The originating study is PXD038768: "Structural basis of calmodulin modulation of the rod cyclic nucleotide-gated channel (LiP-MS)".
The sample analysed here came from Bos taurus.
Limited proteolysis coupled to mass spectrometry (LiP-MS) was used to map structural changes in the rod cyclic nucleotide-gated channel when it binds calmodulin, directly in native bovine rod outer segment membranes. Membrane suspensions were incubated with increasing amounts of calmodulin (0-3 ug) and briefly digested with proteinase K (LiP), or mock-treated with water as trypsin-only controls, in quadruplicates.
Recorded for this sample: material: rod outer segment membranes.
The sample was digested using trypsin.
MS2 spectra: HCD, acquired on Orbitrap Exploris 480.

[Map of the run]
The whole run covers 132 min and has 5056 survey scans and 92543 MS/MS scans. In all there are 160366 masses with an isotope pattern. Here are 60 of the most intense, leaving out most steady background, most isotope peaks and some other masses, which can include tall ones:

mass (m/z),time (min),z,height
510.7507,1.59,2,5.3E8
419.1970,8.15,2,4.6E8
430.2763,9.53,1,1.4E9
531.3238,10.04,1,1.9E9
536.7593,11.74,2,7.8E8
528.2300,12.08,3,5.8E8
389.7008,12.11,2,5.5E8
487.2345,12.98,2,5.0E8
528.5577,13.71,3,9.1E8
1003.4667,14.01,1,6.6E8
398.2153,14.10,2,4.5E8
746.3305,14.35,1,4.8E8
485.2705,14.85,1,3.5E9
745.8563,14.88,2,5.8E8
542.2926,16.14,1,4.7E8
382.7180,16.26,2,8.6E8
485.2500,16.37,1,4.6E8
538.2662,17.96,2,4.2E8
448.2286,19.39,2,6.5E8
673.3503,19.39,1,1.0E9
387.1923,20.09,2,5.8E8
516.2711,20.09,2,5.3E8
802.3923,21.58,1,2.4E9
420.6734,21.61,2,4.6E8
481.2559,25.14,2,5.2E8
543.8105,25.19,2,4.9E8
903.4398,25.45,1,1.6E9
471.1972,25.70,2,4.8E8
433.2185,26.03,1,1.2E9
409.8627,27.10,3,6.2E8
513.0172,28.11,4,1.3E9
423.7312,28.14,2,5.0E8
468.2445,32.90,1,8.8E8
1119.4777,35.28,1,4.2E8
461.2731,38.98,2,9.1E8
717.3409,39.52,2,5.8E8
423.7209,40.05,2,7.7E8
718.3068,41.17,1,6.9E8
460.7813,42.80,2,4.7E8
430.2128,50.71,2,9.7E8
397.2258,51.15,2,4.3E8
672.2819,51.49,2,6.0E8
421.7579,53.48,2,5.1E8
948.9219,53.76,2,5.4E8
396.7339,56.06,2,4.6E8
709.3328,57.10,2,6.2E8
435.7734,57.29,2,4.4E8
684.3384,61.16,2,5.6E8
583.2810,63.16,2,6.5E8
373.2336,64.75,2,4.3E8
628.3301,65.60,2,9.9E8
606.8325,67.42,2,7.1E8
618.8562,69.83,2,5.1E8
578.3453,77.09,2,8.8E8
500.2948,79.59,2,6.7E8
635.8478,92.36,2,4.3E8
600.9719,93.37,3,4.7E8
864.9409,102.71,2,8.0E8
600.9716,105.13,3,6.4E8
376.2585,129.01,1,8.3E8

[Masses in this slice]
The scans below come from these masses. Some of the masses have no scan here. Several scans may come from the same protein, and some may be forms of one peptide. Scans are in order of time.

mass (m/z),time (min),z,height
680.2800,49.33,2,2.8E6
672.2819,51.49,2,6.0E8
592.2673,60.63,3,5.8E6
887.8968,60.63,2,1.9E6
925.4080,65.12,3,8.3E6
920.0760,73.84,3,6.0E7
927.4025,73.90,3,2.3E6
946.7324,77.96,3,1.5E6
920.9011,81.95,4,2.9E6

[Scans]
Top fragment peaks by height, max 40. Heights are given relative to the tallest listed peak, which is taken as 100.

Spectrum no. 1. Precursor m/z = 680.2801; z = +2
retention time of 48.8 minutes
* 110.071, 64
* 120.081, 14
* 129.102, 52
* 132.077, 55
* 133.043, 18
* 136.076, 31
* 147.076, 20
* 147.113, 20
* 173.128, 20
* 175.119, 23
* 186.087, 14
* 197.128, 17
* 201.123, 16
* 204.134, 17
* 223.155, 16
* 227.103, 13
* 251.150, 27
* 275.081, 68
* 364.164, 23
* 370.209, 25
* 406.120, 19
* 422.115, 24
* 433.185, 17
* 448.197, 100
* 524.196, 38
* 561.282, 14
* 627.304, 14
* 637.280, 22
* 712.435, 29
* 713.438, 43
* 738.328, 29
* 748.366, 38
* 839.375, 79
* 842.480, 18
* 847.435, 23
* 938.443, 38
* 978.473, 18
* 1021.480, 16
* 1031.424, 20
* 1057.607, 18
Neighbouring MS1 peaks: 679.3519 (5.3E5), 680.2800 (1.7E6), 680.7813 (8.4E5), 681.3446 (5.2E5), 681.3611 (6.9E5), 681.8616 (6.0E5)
Leading candidate: NC(cam)M(ox)VTTLC(cam)C(cam)GK
Confidence: confident
Competing matches: none
Source protein: Rhodopsin (RHO, P02699)
Fragment matches:
* 110.071, 64 [unknown]
* 120.081, 14 [unknown]
* 129.102, 52 [y1-H2O]
* 132.077, 55 [unknown]
* 133.043, 18 [imm(C(cam))]
* 136.076, 31 [unknown]
* 147.076, 20 [unknown]
* 147.113, 20 [y1]
* 173.128, 20 [unknown]
* 175.119, 23 [unknown]
* 186.087, 14 [unknown]
* 197.128, 17 [unknown]
* 201.123, 16 [unknown]
* 204.134, 17 [y2]
* 223.155, 16 [unknown]
* 227.103, 13 [unknown]
* 251.150, 27 [unknown]
* 275.081, 68 [b2]
* 364.164, 23 [y3]
* 370.209, 25 [unknown]
* 406.120, 19 [unknown]
* 422.115, 24 [b3]
* 433.185, 17 [unknown]
* 448.197, 100 [unknown]
* 524.196, 38 [y4]
* 561.282, 14 [unknown]
* 627.304, 14 [unknown]
* 637.280, 22 [y5]
* 712.435, 29 [unknown]
* 713.438, 43 [unknown]
* 738.328, 29 [y6]
* 748.366, 38 [unknown]
* 839.375, 79 [y7]
* 842.480, 18 [unknown]
* 847.435, 23 [unknown]
* 938.443, 38 [y8]
* 978.473, 18 [unknown]
* 1021.480, 16 [y9-CH4SO]
* 1031.424, 20 [unknown]
* 1057.607, 18 [unknown]

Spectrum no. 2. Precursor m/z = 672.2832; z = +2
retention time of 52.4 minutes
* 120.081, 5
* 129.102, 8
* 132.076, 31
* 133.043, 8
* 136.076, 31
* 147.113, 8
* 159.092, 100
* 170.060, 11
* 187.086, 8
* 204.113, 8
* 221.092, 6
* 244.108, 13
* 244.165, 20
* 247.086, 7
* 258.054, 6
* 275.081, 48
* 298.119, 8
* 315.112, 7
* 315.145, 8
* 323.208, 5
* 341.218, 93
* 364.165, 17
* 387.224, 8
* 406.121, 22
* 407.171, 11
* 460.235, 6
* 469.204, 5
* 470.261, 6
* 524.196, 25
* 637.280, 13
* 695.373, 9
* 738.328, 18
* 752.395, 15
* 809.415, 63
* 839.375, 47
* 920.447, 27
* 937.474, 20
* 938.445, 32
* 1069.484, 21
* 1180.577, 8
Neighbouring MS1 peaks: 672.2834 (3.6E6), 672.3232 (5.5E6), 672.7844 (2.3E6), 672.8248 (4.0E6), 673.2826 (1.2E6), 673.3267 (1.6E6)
Relative to scan 1, the neutral mass is about 15.99 Da lighter. Shared peaks include scan 1's b2, y1, y3, y4, y5, y6, y7 and y8. Moved by the same mass: scan 1's b3 to 406.121.
Leading candidate: NC(cam)MVTTLC(cam)C(cam)GK
Confidence: confident
Competing matches: none
Source protein: Rhodopsin (RHO, P02699)
Fragment matches:
* 120.081, 5 [unknown]
* 129.102, 8 [y1-H2O]
* 132.076, 31 [unknown]
* 133.043, 8 [imm(C(cam))]
* 136.076, 31 [unknown]
* 147.113, 8 [y1]
* 159.092, 100 [unknown]
* 170.060, 11 [unknown]
* 187.086, 8 [unknown]
* 204.113, 8 [unknown]
* 221.092, 6 [unknown]
* 244.108, 13 [unknown]
* 244.165, 20 [unknown]
* 247.086, 7 [a2]
* 258.054, 6 [b2-NH3]
* 275.081, 48 [b2]
* 298.119, 8 [unknown]
* 315.112, 7 [unknown]
* 315.145, 8 [unknown]
* 323.208, 5 [unknown]
* 341.218, 93 [unknown]
* 364.165, 17 [y3]
* 387.224, 8 [unknown]
* 406.121, 22 [b3]
* 407.171, 11 [unknown]
* 460.235, 6 [unknown]
* 469.204, 5 [unknown]
* 470.261, 6 [unknown]
* 524.196, 25 [y4]
* 637.280, 13 [y5]
* 695.373, 9 [unknown]
* 738.328, 18 [y6]
* 752.395, 15 [unknown]
* 809.415, 63 [unknown]
* 839.375, 47 [y7]
* 920.447, 27 [unknown]
* 937.474, 20 [unknown]
* 938.445, 32 [y8]
* 1069.484, 21 [y9]
* 1180.577, 8 [unknown]

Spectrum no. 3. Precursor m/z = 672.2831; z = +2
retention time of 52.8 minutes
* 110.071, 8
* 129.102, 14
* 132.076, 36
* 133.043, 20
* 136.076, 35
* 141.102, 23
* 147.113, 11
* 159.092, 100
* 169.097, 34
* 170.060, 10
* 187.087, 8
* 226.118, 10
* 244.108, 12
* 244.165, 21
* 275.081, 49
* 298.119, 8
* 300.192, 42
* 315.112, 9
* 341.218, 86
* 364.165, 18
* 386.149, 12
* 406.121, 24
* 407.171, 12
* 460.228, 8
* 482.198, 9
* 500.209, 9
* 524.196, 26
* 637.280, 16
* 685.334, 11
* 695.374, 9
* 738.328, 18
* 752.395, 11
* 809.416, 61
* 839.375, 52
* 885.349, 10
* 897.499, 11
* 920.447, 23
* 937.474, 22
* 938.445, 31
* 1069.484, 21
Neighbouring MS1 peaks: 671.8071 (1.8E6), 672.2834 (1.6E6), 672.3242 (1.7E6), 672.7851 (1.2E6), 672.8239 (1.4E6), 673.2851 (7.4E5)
Same precursor as scan 2 and at about the same time. Recurring here: scan 2's y1, y3, y4, y5, y6, y7, y8 and y9.
Leading candidate: NC(cam)MVTTLC(cam)C(cam)GK
Confidence: confident
Competing matches: none
Source protein: Rhodopsin (RHO, P02699)
Fragment matches:
* 110.071, 8 [unknown]
* 129.102, 14 [y1-H2O]
* 132.076, 36 [unknown]
* 133.043, 20 [imm(C(cam))]
* 136.076, 35 [unknown]
* 141.102, 23 [unknown]
* 147.113, 11 [y1]
* 159.092, 100 [unknown]
* 169.097, 34 [unknown]
* 170.060, 10 [unknown]
* 187.087, 8 [unknown]
* 226.118, 10 [unknown]
* 244.108, 12 [unknown]
* 244.165, 21 [unknown]
* 275.081, 49 [b2]
* 298.119, 8 [unknown]
* 300.192, 42 [unknown]
* 315.112, 9 [unknown]
* 341.218, 86 [unknown]
* 364.165, 18 [y3]
* 386.149, 12 [unknown]
* 406.121, 24 [b3]
* 407.171, 12 [unknown]
* 460.228, 8 [unknown]
* 482.198, 9 [unknown]
* 500.209, 9 [unknown]
* 524.196, 26 [y4]
* 637.280, 16 [y5]
* 685.334, 11 [unknown]
* 695.374, 9 [unknown]
* 738.328, 18 [y6]
* 752.395, 11 [unknown]
* 809.416, 61 [unknown]
* 839.375, 52 [y7]
* 885.349, 10 [unknown]
* 897.499, 11 [unknown]
* 920.447, 23 [unknown]
* 937.474, 22 [unknown]
* 938.445, 31 [y8]
* 1069.484, 21 [y9]

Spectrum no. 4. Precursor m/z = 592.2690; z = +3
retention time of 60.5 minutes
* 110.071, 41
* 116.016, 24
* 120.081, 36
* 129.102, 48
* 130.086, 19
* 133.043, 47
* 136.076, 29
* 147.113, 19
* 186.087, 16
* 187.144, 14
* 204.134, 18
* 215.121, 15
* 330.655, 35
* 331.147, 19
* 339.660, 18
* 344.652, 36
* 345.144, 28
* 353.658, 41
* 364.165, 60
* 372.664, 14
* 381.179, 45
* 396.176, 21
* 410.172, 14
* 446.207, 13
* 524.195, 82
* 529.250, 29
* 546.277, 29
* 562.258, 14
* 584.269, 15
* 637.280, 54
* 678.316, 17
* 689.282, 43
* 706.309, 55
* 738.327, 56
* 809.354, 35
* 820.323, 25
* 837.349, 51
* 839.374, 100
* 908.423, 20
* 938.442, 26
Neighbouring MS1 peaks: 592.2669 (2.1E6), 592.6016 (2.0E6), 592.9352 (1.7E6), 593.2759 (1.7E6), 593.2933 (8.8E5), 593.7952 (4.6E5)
Against scan 2, this peptide measures about 431.23 Da heavier. Shared peaks include scan 2's y1, y3, y4, y5, y6, y7 and y8. Shifted by that mass: scan 2's b2 to 706.309 (b5 here), b3 to 837.349 (b6 here).
Leading candidate: QFRNC(cam)MVTTLC(cam)C(cam)GK
Confidence: confident
Competing matches: none
Source protein: Rhodopsin (RHO, P02699)
Fragment matches:
* 110.071, 41 [unknown]
* 116.016, 24 [unknown]
* 120.081, 36 [imm(F)]
* 129.102, 48 [y1-H2O]
* 130.086, 19 [y1-NH3]
* 133.043, 47 [imm(C(cam))]
* 136.076, 29 [unknown]
* 147.113, 19 [y1]
* 186.087, 16 [unknown]
* 187.144, 14 [unknown]
* 204.134, 18 [y2]
* 215.121, 15 [unknown]
* 330.655, 35 [unknown]
* 331.147, 19 [unknown]
* 339.660, 18 [unknown]
* 344.652, 36 [b5-H2O(2+)]
* 345.144, 28 [b5-NH3(2+)]
* 353.658, 41 [b5(2+)]
* 364.165, 60 [y3]
* 372.664, 14 [unknown]
* 381.179, 45 [unknown]
* 396.176, 21 [unknown]
* 410.172, 14 [b6-H2O(2+)]
* 446.207, 13 [unknown]
* 524.195, 82 [y4]
* 529.250, 29 [b4-NH3]
* 546.277, 29 [b4]
* 562.258, 14 [unknown]
* 584.269, 15 [unknown]
* 637.280, 54 [y5]
* 678.316, 17 [a5]
* 689.282, 43 [b5-NH3]
* 706.309, 55 [b5]
* 738.327, 56 [y6]
* 809.354, 35 [a6]
* 820.323, 25 [b6-NH3]
* 837.349, 51 [b6]
* 839.374, 100 [y7]
* 908.423, 20 [unknown]
* 938.442, 26 [y8]

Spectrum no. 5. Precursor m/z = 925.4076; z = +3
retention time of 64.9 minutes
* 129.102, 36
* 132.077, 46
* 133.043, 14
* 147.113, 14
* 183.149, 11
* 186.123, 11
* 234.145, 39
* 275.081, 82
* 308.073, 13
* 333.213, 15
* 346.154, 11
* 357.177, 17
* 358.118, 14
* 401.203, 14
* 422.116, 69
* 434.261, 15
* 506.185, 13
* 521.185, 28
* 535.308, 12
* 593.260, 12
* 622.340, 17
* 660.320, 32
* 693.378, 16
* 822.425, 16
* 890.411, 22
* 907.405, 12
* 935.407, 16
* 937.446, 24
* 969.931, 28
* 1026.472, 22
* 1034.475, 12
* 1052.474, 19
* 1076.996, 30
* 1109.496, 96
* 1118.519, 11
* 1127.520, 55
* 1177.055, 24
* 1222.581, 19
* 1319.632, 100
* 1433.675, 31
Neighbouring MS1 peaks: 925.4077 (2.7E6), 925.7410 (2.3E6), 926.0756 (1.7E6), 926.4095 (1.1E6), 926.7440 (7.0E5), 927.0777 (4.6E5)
Compared with scan 1, the neutral mass is about 1414.66 Da heavier. Recurring here: that scan's b2, b3 and y1.
Leading candidate: NC(cam)M(ox)VTTLC(cam)C(cam)GKNPLGDDEASTTVSK
Confidence: confident
Competing matches: none
Source protein: Rhodopsin (RHO, P02699)
Fragment matches:
* 129.102, 36 [y1-H2O]
* 132.077, 46 [unknown]
* 133.043, 14 [imm(C(cam))]
* 147.113, 14 [y1]
* 183.149, 11 [unknown]
* 186.123, 11 [int(GK)]
* 234.145, 39 [y2]
* 275.081, 82 [b2]
* 308.073, 13 [int(C(cam)M(ox))]
* 333.213, 15 [y3]
* 346.154, 11 [int(C(cam)GK)]
* 357.177, 17 [unknown]
* 358.118, 14 [b3-CH4SO]
* 401.203, 14 [unknown]
* 422.116, 69 [b3]
* 434.261, 15 [y4]
* 506.185, 13 [int(C(cam)C(cam)GK)]
* 521.185, 28 [b4]
* 535.308, 12 [y5]
* 593.260, 12 [unknown]
* 622.340, 17 [y6]
* 660.320, 32 [y13(2+)]
* 693.378, 16 [y7]
* 822.425, 16 [y8]
* 890.411, 22 [unknown]
* 907.405, 12 [unknown]
* 935.407, 16 [unknown]
* 937.446, 24 [y9]
* 969.931, 28 [y18(2+)]
* 1026.472, 22 [y19(2+)]
* 1034.475, 12 [unknown]
* 1052.474, 19 [y10]
* 1076.996, 30 [y20(2+)]
* 1109.496, 96 [y11]
* 1118.519, 11 [y21-H2O(2+)]
* 1127.520, 55 [y21(2+)]
* 1177.055, 24 [y22(2+)]
* 1222.581, 19 [y12]
* 1319.632, 100 [y13]
* 1433.675, 31 [y14]

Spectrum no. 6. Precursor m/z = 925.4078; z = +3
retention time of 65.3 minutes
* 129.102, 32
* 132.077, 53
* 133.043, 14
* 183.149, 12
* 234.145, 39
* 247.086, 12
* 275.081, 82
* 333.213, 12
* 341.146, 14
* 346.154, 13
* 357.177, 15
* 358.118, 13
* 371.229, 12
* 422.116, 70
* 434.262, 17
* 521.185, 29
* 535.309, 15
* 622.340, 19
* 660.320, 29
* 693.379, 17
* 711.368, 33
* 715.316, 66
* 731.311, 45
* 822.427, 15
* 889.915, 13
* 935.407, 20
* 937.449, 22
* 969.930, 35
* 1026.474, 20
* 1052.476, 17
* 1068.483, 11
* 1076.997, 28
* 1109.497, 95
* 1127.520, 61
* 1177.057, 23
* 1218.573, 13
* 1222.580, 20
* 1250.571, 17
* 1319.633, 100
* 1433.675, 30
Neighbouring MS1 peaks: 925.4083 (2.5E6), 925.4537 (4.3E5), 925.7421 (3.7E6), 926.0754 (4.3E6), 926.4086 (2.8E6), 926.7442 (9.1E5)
Same precursor as scan 5 and at about the same time. Recurring here: scan 5's y13, y13(2+), y14, y18(2+), y19(2+), y20(2+), y21(2+) and y22(2+).
Leading candidate: NC(cam)M(ox)VTTLC(cam)C(cam)GKNPLGDDEASTTVSK
Confidence: confident
Competing matches: none
Source protein: Rhodopsin (RHO, P02699)
Fragment matches:
* 129.102, 32 [y1-H2O]
* 132.077, 53 [unknown]
* 133.043, 14 [imm(C(cam))]
* 183.149, 12 [unknown]
* 234.145, 39 [y2]
* 247.086, 12 [a2]
* 275.081, 82 [b2]
* 333.213, 12 [y3]
* 341.146, 14 [unknown]
* 346.154, 13 [int(C(cam)GK)]
* 357.177, 15 [unknown]
* 358.118, 13 [b3-CH4SO]
* 371.229, 12 [unknown]
* 422.116, 70 [b3]
* 434.262, 17 [y4]
* 521.185, 29 [b4]
* 535.309, 15 [y5]
* 622.340, 19 [y6]
* 660.320, 29 [y13(2+)]
* 693.379, 17 [y7]
* 711.368, 33 [unknown]
* 715.316, 66 [unknown]
* 731.311, 45 [unknown]
* 822.427, 15 [y8]
* 889.915, 13 [y17(2+)]
* 935.407, 20 [unknown]
* 937.449, 22 [y9]
* 969.930, 35 [y18(2+)]
* 1026.474, 20 [y19(2+)]
* 1052.476, 17 [y10]
* 1068.483, 11 [y20-NH3(2+)]
* 1076.997, 28 [y20(2+)]
* 1109.497, 95 [y11]
* 1127.520, 61 [y21(2+)]
* 1177.057, 23 [y22(2+)]
* 1218.573, 13 [y23-CH4SO(2+)]
* 1222.580, 20 [y12]
* 1250.571, 17 [y23(2+)]
* 1319.633, 100 [y13]
* 1433.675, 30 [y14]

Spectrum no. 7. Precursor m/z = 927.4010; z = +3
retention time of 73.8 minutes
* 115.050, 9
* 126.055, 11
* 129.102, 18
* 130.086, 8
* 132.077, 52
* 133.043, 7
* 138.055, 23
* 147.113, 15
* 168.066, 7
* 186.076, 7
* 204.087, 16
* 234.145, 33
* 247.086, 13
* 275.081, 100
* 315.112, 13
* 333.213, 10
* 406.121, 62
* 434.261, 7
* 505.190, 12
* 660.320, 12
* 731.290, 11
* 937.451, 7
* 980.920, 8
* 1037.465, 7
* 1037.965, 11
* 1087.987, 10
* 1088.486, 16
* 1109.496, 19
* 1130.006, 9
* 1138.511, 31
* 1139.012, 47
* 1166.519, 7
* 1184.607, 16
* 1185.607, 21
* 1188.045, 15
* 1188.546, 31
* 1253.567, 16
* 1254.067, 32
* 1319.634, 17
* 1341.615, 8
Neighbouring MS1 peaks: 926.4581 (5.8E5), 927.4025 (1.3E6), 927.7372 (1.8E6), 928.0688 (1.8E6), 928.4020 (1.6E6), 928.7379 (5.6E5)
Leading candidate: unknown

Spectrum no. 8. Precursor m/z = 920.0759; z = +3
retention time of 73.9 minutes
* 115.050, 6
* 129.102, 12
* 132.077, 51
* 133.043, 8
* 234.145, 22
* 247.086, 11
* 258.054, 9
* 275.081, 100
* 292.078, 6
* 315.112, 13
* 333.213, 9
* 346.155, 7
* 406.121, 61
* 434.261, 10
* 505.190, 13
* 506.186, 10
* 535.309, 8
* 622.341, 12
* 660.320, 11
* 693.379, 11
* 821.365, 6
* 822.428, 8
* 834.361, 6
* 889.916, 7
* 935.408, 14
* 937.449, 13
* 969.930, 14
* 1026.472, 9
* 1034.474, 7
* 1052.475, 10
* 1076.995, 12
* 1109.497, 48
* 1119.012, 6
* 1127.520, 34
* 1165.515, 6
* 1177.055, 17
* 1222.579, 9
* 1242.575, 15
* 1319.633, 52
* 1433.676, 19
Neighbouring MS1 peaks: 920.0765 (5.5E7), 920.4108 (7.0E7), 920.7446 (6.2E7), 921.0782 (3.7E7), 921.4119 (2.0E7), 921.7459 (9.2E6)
Compared with scan 5, the neutral mass is about 16.00 Da lighter. Recurring here: scan 5's y13, y13(2+), y14, y18(2+), y19(2+), y20(2+), y21(2+) and y22(2+). Moved by the same mass: scan 5's b3 to 406.121, b4 to 505.190.
Leading candidate: NC(cam)MVTTLC(cam)C(cam)GKNPLGDDEASTTVSK
Confidence: confident
Competing matches: none
Source protein: Rhodopsin (RHO, P02699)
Fragment matches:
* 115.050, 6 [unknown]
* 129.102, 12 [y1-H2O]
* 132.077, 51 [unknown]
* 133.043, 8 [imm(C(cam))]
* 234.145, 22 [y2]
* 247.086, 11 [a2]
* 258.054, 9 [b2-NH3]
* 275.081, 100 [b2]
* 292.078, 6 [int(C(cam)M)]
* 315.112, 13 [unknown]
* 333.213, 9 [y3]
* 346.155, 7 [int(C(cam)GK)]
* 406.121, 61 [b3]
* 434.261, 10 [y4]
* 505.190, 13 [b4]
* 506.186, 10 [int(C(cam)C(cam)GK)]
* 535.309, 8 [y5]
* 622.341, 12 [y6]
* 660.320, 11 [y13(2+)]
* 693.379, 11 [y7]
* 821.365, 6 [unknown]
* 822.428, 8 [y8]
* 834.361, 6 [unknown]
* 889.916, 7 [y17(2+)]
* 935.408, 14 [unknown]
* 937.449, 13 [y9]
* 969.930, 14 [y18(2+)]
* 1026.472, 9 [y19(2+)]
* 1034.474, 7 [unknown]
* 1052.475, 10 [y10]
* 1076.995, 12 [y20(2+)]
* 1109.497, 48 [y11]
* 1119.012, 6 [y21-NH3(2+)]
* 1127.520, 34 [y21(2+)]
* 1165.515, 6 [unknown]
* 1177.055, 17 [y22(2+)]
* 1222.579, 9 [y12]
* 1242.575, 15 [y23(2+)]
* 1319.633, 52 [y13]
* 1433.676, 19 [y14]

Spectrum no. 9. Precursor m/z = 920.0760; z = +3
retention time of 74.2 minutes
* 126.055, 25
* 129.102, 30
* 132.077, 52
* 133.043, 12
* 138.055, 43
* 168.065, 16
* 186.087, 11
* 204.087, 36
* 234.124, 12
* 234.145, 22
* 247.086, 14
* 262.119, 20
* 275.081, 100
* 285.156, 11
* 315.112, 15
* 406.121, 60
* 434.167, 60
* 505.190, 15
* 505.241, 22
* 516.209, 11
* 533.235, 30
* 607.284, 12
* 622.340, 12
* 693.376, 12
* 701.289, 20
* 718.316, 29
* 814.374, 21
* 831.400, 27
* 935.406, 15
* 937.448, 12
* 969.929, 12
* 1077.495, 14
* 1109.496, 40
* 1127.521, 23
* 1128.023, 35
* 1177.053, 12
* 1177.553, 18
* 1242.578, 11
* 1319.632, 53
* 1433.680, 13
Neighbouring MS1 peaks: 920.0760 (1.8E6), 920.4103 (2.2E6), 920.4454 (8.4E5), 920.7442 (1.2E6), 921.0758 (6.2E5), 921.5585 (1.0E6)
The same precursor as scan 8 and at about the same time. The peaks in common include scan 8's y9, y11, y13, y14, y18(2+), y21(2+), y22(2+) and y23(2+).
Leading candidate: NC(cam)MVTTLC(cam)C(cam)GKNPLGDDEASTTVSK
Confidence: probable
Competing matches: none
Source protein: Rhodopsin (RHO, P02699)
Fragment matches:
* 126.055, 25 [unknown]
* 129.102, 30 [y1-H2O]
* 132.077, 52 [unknown]
* 133.043, 12 [imm(C(cam))]
* 138.055, 43 [unknown]
* 168.065, 16 [unknown]
* 186.087, 11 [unknown]
* 204.087, 36 [unknown]
* 234.124, 12 [unknown]
* 234.145, 22 [y2]
* 247.086, 14 [a2]
* 262.119, 20 [unknown]
* 275.081, 100 [b2]
* 285.156, 11 [unknown]
* 315.112, 15 [unknown]
* 406.121, 60 [b3]
* 434.167, 60 [unknown]
* 505.190, 15 [b4]
* 505.241, 22 [unknown]
* 516.209, 11 [unknown]
* 533.235, 30 [unknown]
* 607.284, 12 [unknown]
* 622.340, 12 [y6]
* 693.376, 12 [y7]
* 701.289, 20 [unknown]
* 718.316, 29 [unknown]
* 814.374, 21 [unknown]
* 831.400, 27 [unknown]
* 935.406, 15 [unknown]
* 937.448, 12 [y9]
* 969.929, 12 [y18(2+)]
* 1077.495, 14 [unknown]
* 1109.496, 40 [y11]
* 1127.521, 23 [y21(2+)]
* 1128.023, 35 [y21(2+) M+1]
* 1177.053, 12 [y22(2+)]
* 1177.553, 18 [y22(2+) M+1]
* 1242.578, 11 [y23(2+)]
* 1319.632, 53 [y13]
* 1433.680, 13 [y14]

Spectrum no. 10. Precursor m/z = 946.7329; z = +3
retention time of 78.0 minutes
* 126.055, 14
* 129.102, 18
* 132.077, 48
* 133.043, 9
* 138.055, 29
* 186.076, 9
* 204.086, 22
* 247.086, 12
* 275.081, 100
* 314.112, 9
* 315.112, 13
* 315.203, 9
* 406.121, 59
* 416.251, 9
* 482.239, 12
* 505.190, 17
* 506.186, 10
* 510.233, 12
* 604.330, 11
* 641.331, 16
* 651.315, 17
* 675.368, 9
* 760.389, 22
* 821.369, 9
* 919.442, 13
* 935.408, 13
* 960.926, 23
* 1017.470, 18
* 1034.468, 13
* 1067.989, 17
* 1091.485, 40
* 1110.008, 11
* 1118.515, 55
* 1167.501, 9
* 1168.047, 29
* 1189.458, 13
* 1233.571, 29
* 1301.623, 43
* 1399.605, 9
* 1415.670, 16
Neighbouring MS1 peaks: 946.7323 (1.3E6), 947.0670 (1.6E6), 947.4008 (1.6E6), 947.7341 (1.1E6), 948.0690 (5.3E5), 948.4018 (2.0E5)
Relative to scan 9, the neutral mass is about 79.97 Da heavier. Recurring here: that scan's b2, b3 and b4. Moved by the same mass, divided by the ion's charge: that scan's y2 to 314.112, y11 to 1189.458, y13 to 1399.605, y21(2+) to 1167.501.
Leading candidate: NC(cam)MVTTLC(cam)C(cam)GKNPLGDDEASTTVS(ph)K
Confidence: probable
Competing matches: none
Source protein: Rhodopsin (RHO, P02699)
Fragment matches:
* 126.055, 14 [unknown]
* 129.102, 18 [y1-H2O]
* 132.077, 48 [unknown]
* 133.043, 9 [imm(C(cam))]
* 138.055, 29 [unknown]
* 186.076, 9 [unknown]
* 204.086, 22 [unknown]
* 247.086, 12 [a2]
* 275.081, 100 [b2]
* 314.112, 9 [y2]
* 315.112, 13 [unknown]
* 315.203, 9 [y3-H3PO4]
* 406.121, 59 [b3]
* 416.251, 9 [y4-H3PO4]
* 482.239, 12 [unknown]
* 505.190, 17 [b4]
* 506.186, 10 [int(C(cam)C(cam)GK)]
* 510.233, 12 [unknown]
* 604.330, 11 [y6-H3PO4]
* 641.331, 16 [unknown]
* 651.315, 17 [y13-H3PO4(2+)]
* 675.368, 9 [y7-H3PO4]
* 760.389, 22 [unknown]
* 821.369, 9 [y15(2+)]
* 919.442, 13 [y9-H3PO4]
* 935.408, 13 [unknown]
* 960.926, 23 [y18-H3PO4(2+)]
* 1017.470, 18 [y19-H3PO4(2+)]
* 1034.468, 13 [y10-H3PO4]
* 1067.989, 17 [y20-H3PO4(2+)]
* 1091.485, 40 [y11-H3PO4]
* 1110.008, 11 [unknown]
* 1118.515, 55 [y21-H3PO4(2+)]
* 1167.501, 9 [y21(2+)]
* 1168.047, 29 [y22-H3PO4(2+)]
* 1189.458, 13 [y11]
* 1233.571, 29 [y23-H3PO4(2+)]
* 1301.623, 43 [y13-H3PO4]
* 1399.605, 9 [y13]
* 1415.670, 16 [y14-H3PO4]

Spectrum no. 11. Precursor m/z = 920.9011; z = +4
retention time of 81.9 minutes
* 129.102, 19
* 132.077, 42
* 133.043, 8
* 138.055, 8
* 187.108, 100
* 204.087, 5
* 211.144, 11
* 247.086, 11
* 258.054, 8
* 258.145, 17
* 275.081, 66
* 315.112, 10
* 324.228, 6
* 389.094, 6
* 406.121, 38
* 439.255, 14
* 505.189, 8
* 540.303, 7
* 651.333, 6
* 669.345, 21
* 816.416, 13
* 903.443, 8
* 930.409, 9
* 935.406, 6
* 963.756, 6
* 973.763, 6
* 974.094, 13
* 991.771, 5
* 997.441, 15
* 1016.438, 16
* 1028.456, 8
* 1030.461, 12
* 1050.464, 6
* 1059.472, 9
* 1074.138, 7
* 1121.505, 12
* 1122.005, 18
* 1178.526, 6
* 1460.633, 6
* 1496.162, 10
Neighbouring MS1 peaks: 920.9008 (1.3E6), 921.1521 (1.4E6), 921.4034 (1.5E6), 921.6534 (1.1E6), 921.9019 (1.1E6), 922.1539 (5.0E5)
Leading candidate: NC(cam)MVTTLC(cam)C(cam)GKNPLGDDEASTTVSKTETSQVAPA plus a calcium ion in place of two protons (+37.947 Da), site not determined
Confidence: possible
Competing matches: none
Source protein: Rhodopsin (RHO, P02699), if the peptide is right
Fragment matches:
* 129.102, 19 [unknown]
* 132.077, 42 [unknown]
* 133.043, 8 [imm(C(cam))]
* 138.055, 8 [unknown]
* 187.108, 100 [y2]
* 204.087, 5 [unknown]
* 211.144, 11 [int(PL)]
* 247.086, 11 [a2]
* 258.054, 8 [b2-NH3]
* 258.145, 17 [y3]
* 275.081, 66 [b2]
* 315.112, 10 [unknown]
* 324.228, 6 [unknown]
* 389.094, 6 [b3-NH3]
* 406.121, 38 [b3]
* 439.255, 14 [unknown]
* 505.189, 8 [b4]
* 540.303, 7 [unknown]
* 651.333, 6 [unknown]
* 669.345, 21 [unknown]
* 816.416, 13 [unknown]
* 903.443, 8 [unknown]
* 930.409, 9 [y18(2+)]
* 935.406, 6 [unknown]
* 963.756, 6 [unknown]
* 973.763, 6 [unknown]
* 974.094, 13 [unknown]
* 991.771, 5 [unknown]
* 997.441, 15 [unknown]
* 1016.438, 16 [y20(2+)]
* 1028.456, 8 [unknown]
* 1030.461, 12 [unknown]
* 1050.464, 6 [unknown]
* 1059.472, 9 [y30(3+)]
* 1074.138, 7 [unknown]
* 1121.505, 12 [y22(2+)]
* 1122.005, 18 [y22(2+) M+1]
* 1178.526, 6 [y23(2+)]
* 1460.633, 6 [unknown]
* 1496.162, 10 [unknown]

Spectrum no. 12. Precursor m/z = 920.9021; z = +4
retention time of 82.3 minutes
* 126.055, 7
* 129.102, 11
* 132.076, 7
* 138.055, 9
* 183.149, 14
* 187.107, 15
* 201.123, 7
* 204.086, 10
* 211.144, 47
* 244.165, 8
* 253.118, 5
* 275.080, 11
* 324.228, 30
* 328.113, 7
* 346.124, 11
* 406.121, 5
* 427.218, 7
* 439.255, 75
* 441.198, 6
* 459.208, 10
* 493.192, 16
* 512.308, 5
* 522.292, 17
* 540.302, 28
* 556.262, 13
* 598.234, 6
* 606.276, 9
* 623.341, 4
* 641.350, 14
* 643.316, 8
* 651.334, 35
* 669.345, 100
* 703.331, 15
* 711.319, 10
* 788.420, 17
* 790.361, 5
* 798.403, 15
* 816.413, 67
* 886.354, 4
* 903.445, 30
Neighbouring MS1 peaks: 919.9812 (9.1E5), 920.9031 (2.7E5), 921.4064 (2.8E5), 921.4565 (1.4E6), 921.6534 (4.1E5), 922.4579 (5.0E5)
Leading candidate: NC(cam)MVTTLC(cam)C(cam)GKNPLGDDEASTTVSKTETSQVAPA with a calcium ion in place of two protons (+37.947 Da); the site is not settled
Confidence: possible
Competing matches: none
Source protein: Rhodopsin (RHO, P02699), if the peptide is right
Fragment matches:
* 126.055, 7 [unknown]
* 129.102, 11 [unknown]
* 132.076, 7 [unknown]
* 138.055, 9 [unknown]
* 183.149, 14 [unknown]
* 187.107, 15 [y2]
* 201.123, 7 [unknown]
* 204.086, 10 [unknown]
* 211.144, 47 [unknown]
* 244.165, 8 [unknown]
* 253.118, 5 [unknown]
* 275.080, 11 [b2]
* 324.228, 30 [unknown]
* 328.113, 7 [unknown]
* 346.124, 11 [unknown]
* 406.121, 5 [b3]
* 427.218, 7 [unknown]
* 439.255, 75 [unknown]
* 441.198, 6 [unknown]
* 459.208, 10 [unknown]
* 493.192, 16 [unknown]
* 512.308, 5 [unknown]
* 522.292, 17 [unknown]
* 540.302, 28 [unknown]
* 556.262, 13 [unknown]
* 598.234, 6 [unknown]
* 606.276, 9 [unknown]
* 623.341, 4 [unknown]
* 641.350, 14 [unknown]
* 643.316, 8 [unknown]
* 651.334, 35 [y13-NH3(2+)]
* 669.345, 100 [unknown]
* 703.331, 15 [unknown]
* 711.319, 10 [unknown]
* 788.420, 17 [unknown]
* 790.361, 5 [unknown]
* 798.403, 15 [unknown]
* 816.413, 67 [unknown]
* 886.354, 4 [unknown]
* 903.445, 30 [y9]

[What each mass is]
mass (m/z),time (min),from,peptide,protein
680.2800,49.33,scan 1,NC(cam)M(ox)VTTLC(cam)C(cam)GK,RHO
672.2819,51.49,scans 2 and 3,NC(cam)MVTTLC(cam)C(cam)GK,RHO
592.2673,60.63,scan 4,QFRNC(cam)MVTTLC(cam)C(cam)GK,RHO
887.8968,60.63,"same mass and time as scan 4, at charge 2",QFRNC(cam)MVTTLC(cam)C(cam)GK,RHO
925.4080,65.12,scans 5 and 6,NC(cam)M(ox)VTTLC(cam)C(cam)GKNPLGDDEASTTVSK,RHO
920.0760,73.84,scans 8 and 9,NC(cam)MVTTLC(cam)C(cam)GKNPLGDDEASTTVSK,RHO
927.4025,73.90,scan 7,unknown,-
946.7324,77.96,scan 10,NC(cam)MVTTLC(cam)C(cam)GKNPLGDDEASTTVS(ph)K,RHO
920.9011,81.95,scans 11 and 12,"NC(cam)MVTTLC(cam)C(cam)GKNPLGDDEASTTVSKTETSQVAPA, carrying a calcium ion in place of two protons (+37.947 Da) at an undetermined site (only a guess)","RHO, if the peptide is right"

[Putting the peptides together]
- Scans 1, 2, 3, 4, 5, 6, 8, 9 and 10: 3 peptides of Rhodopsin (RHO, P02699). These scans cover residues 312-339 of its 348 residues. Scans 11 and 12 may belong here too.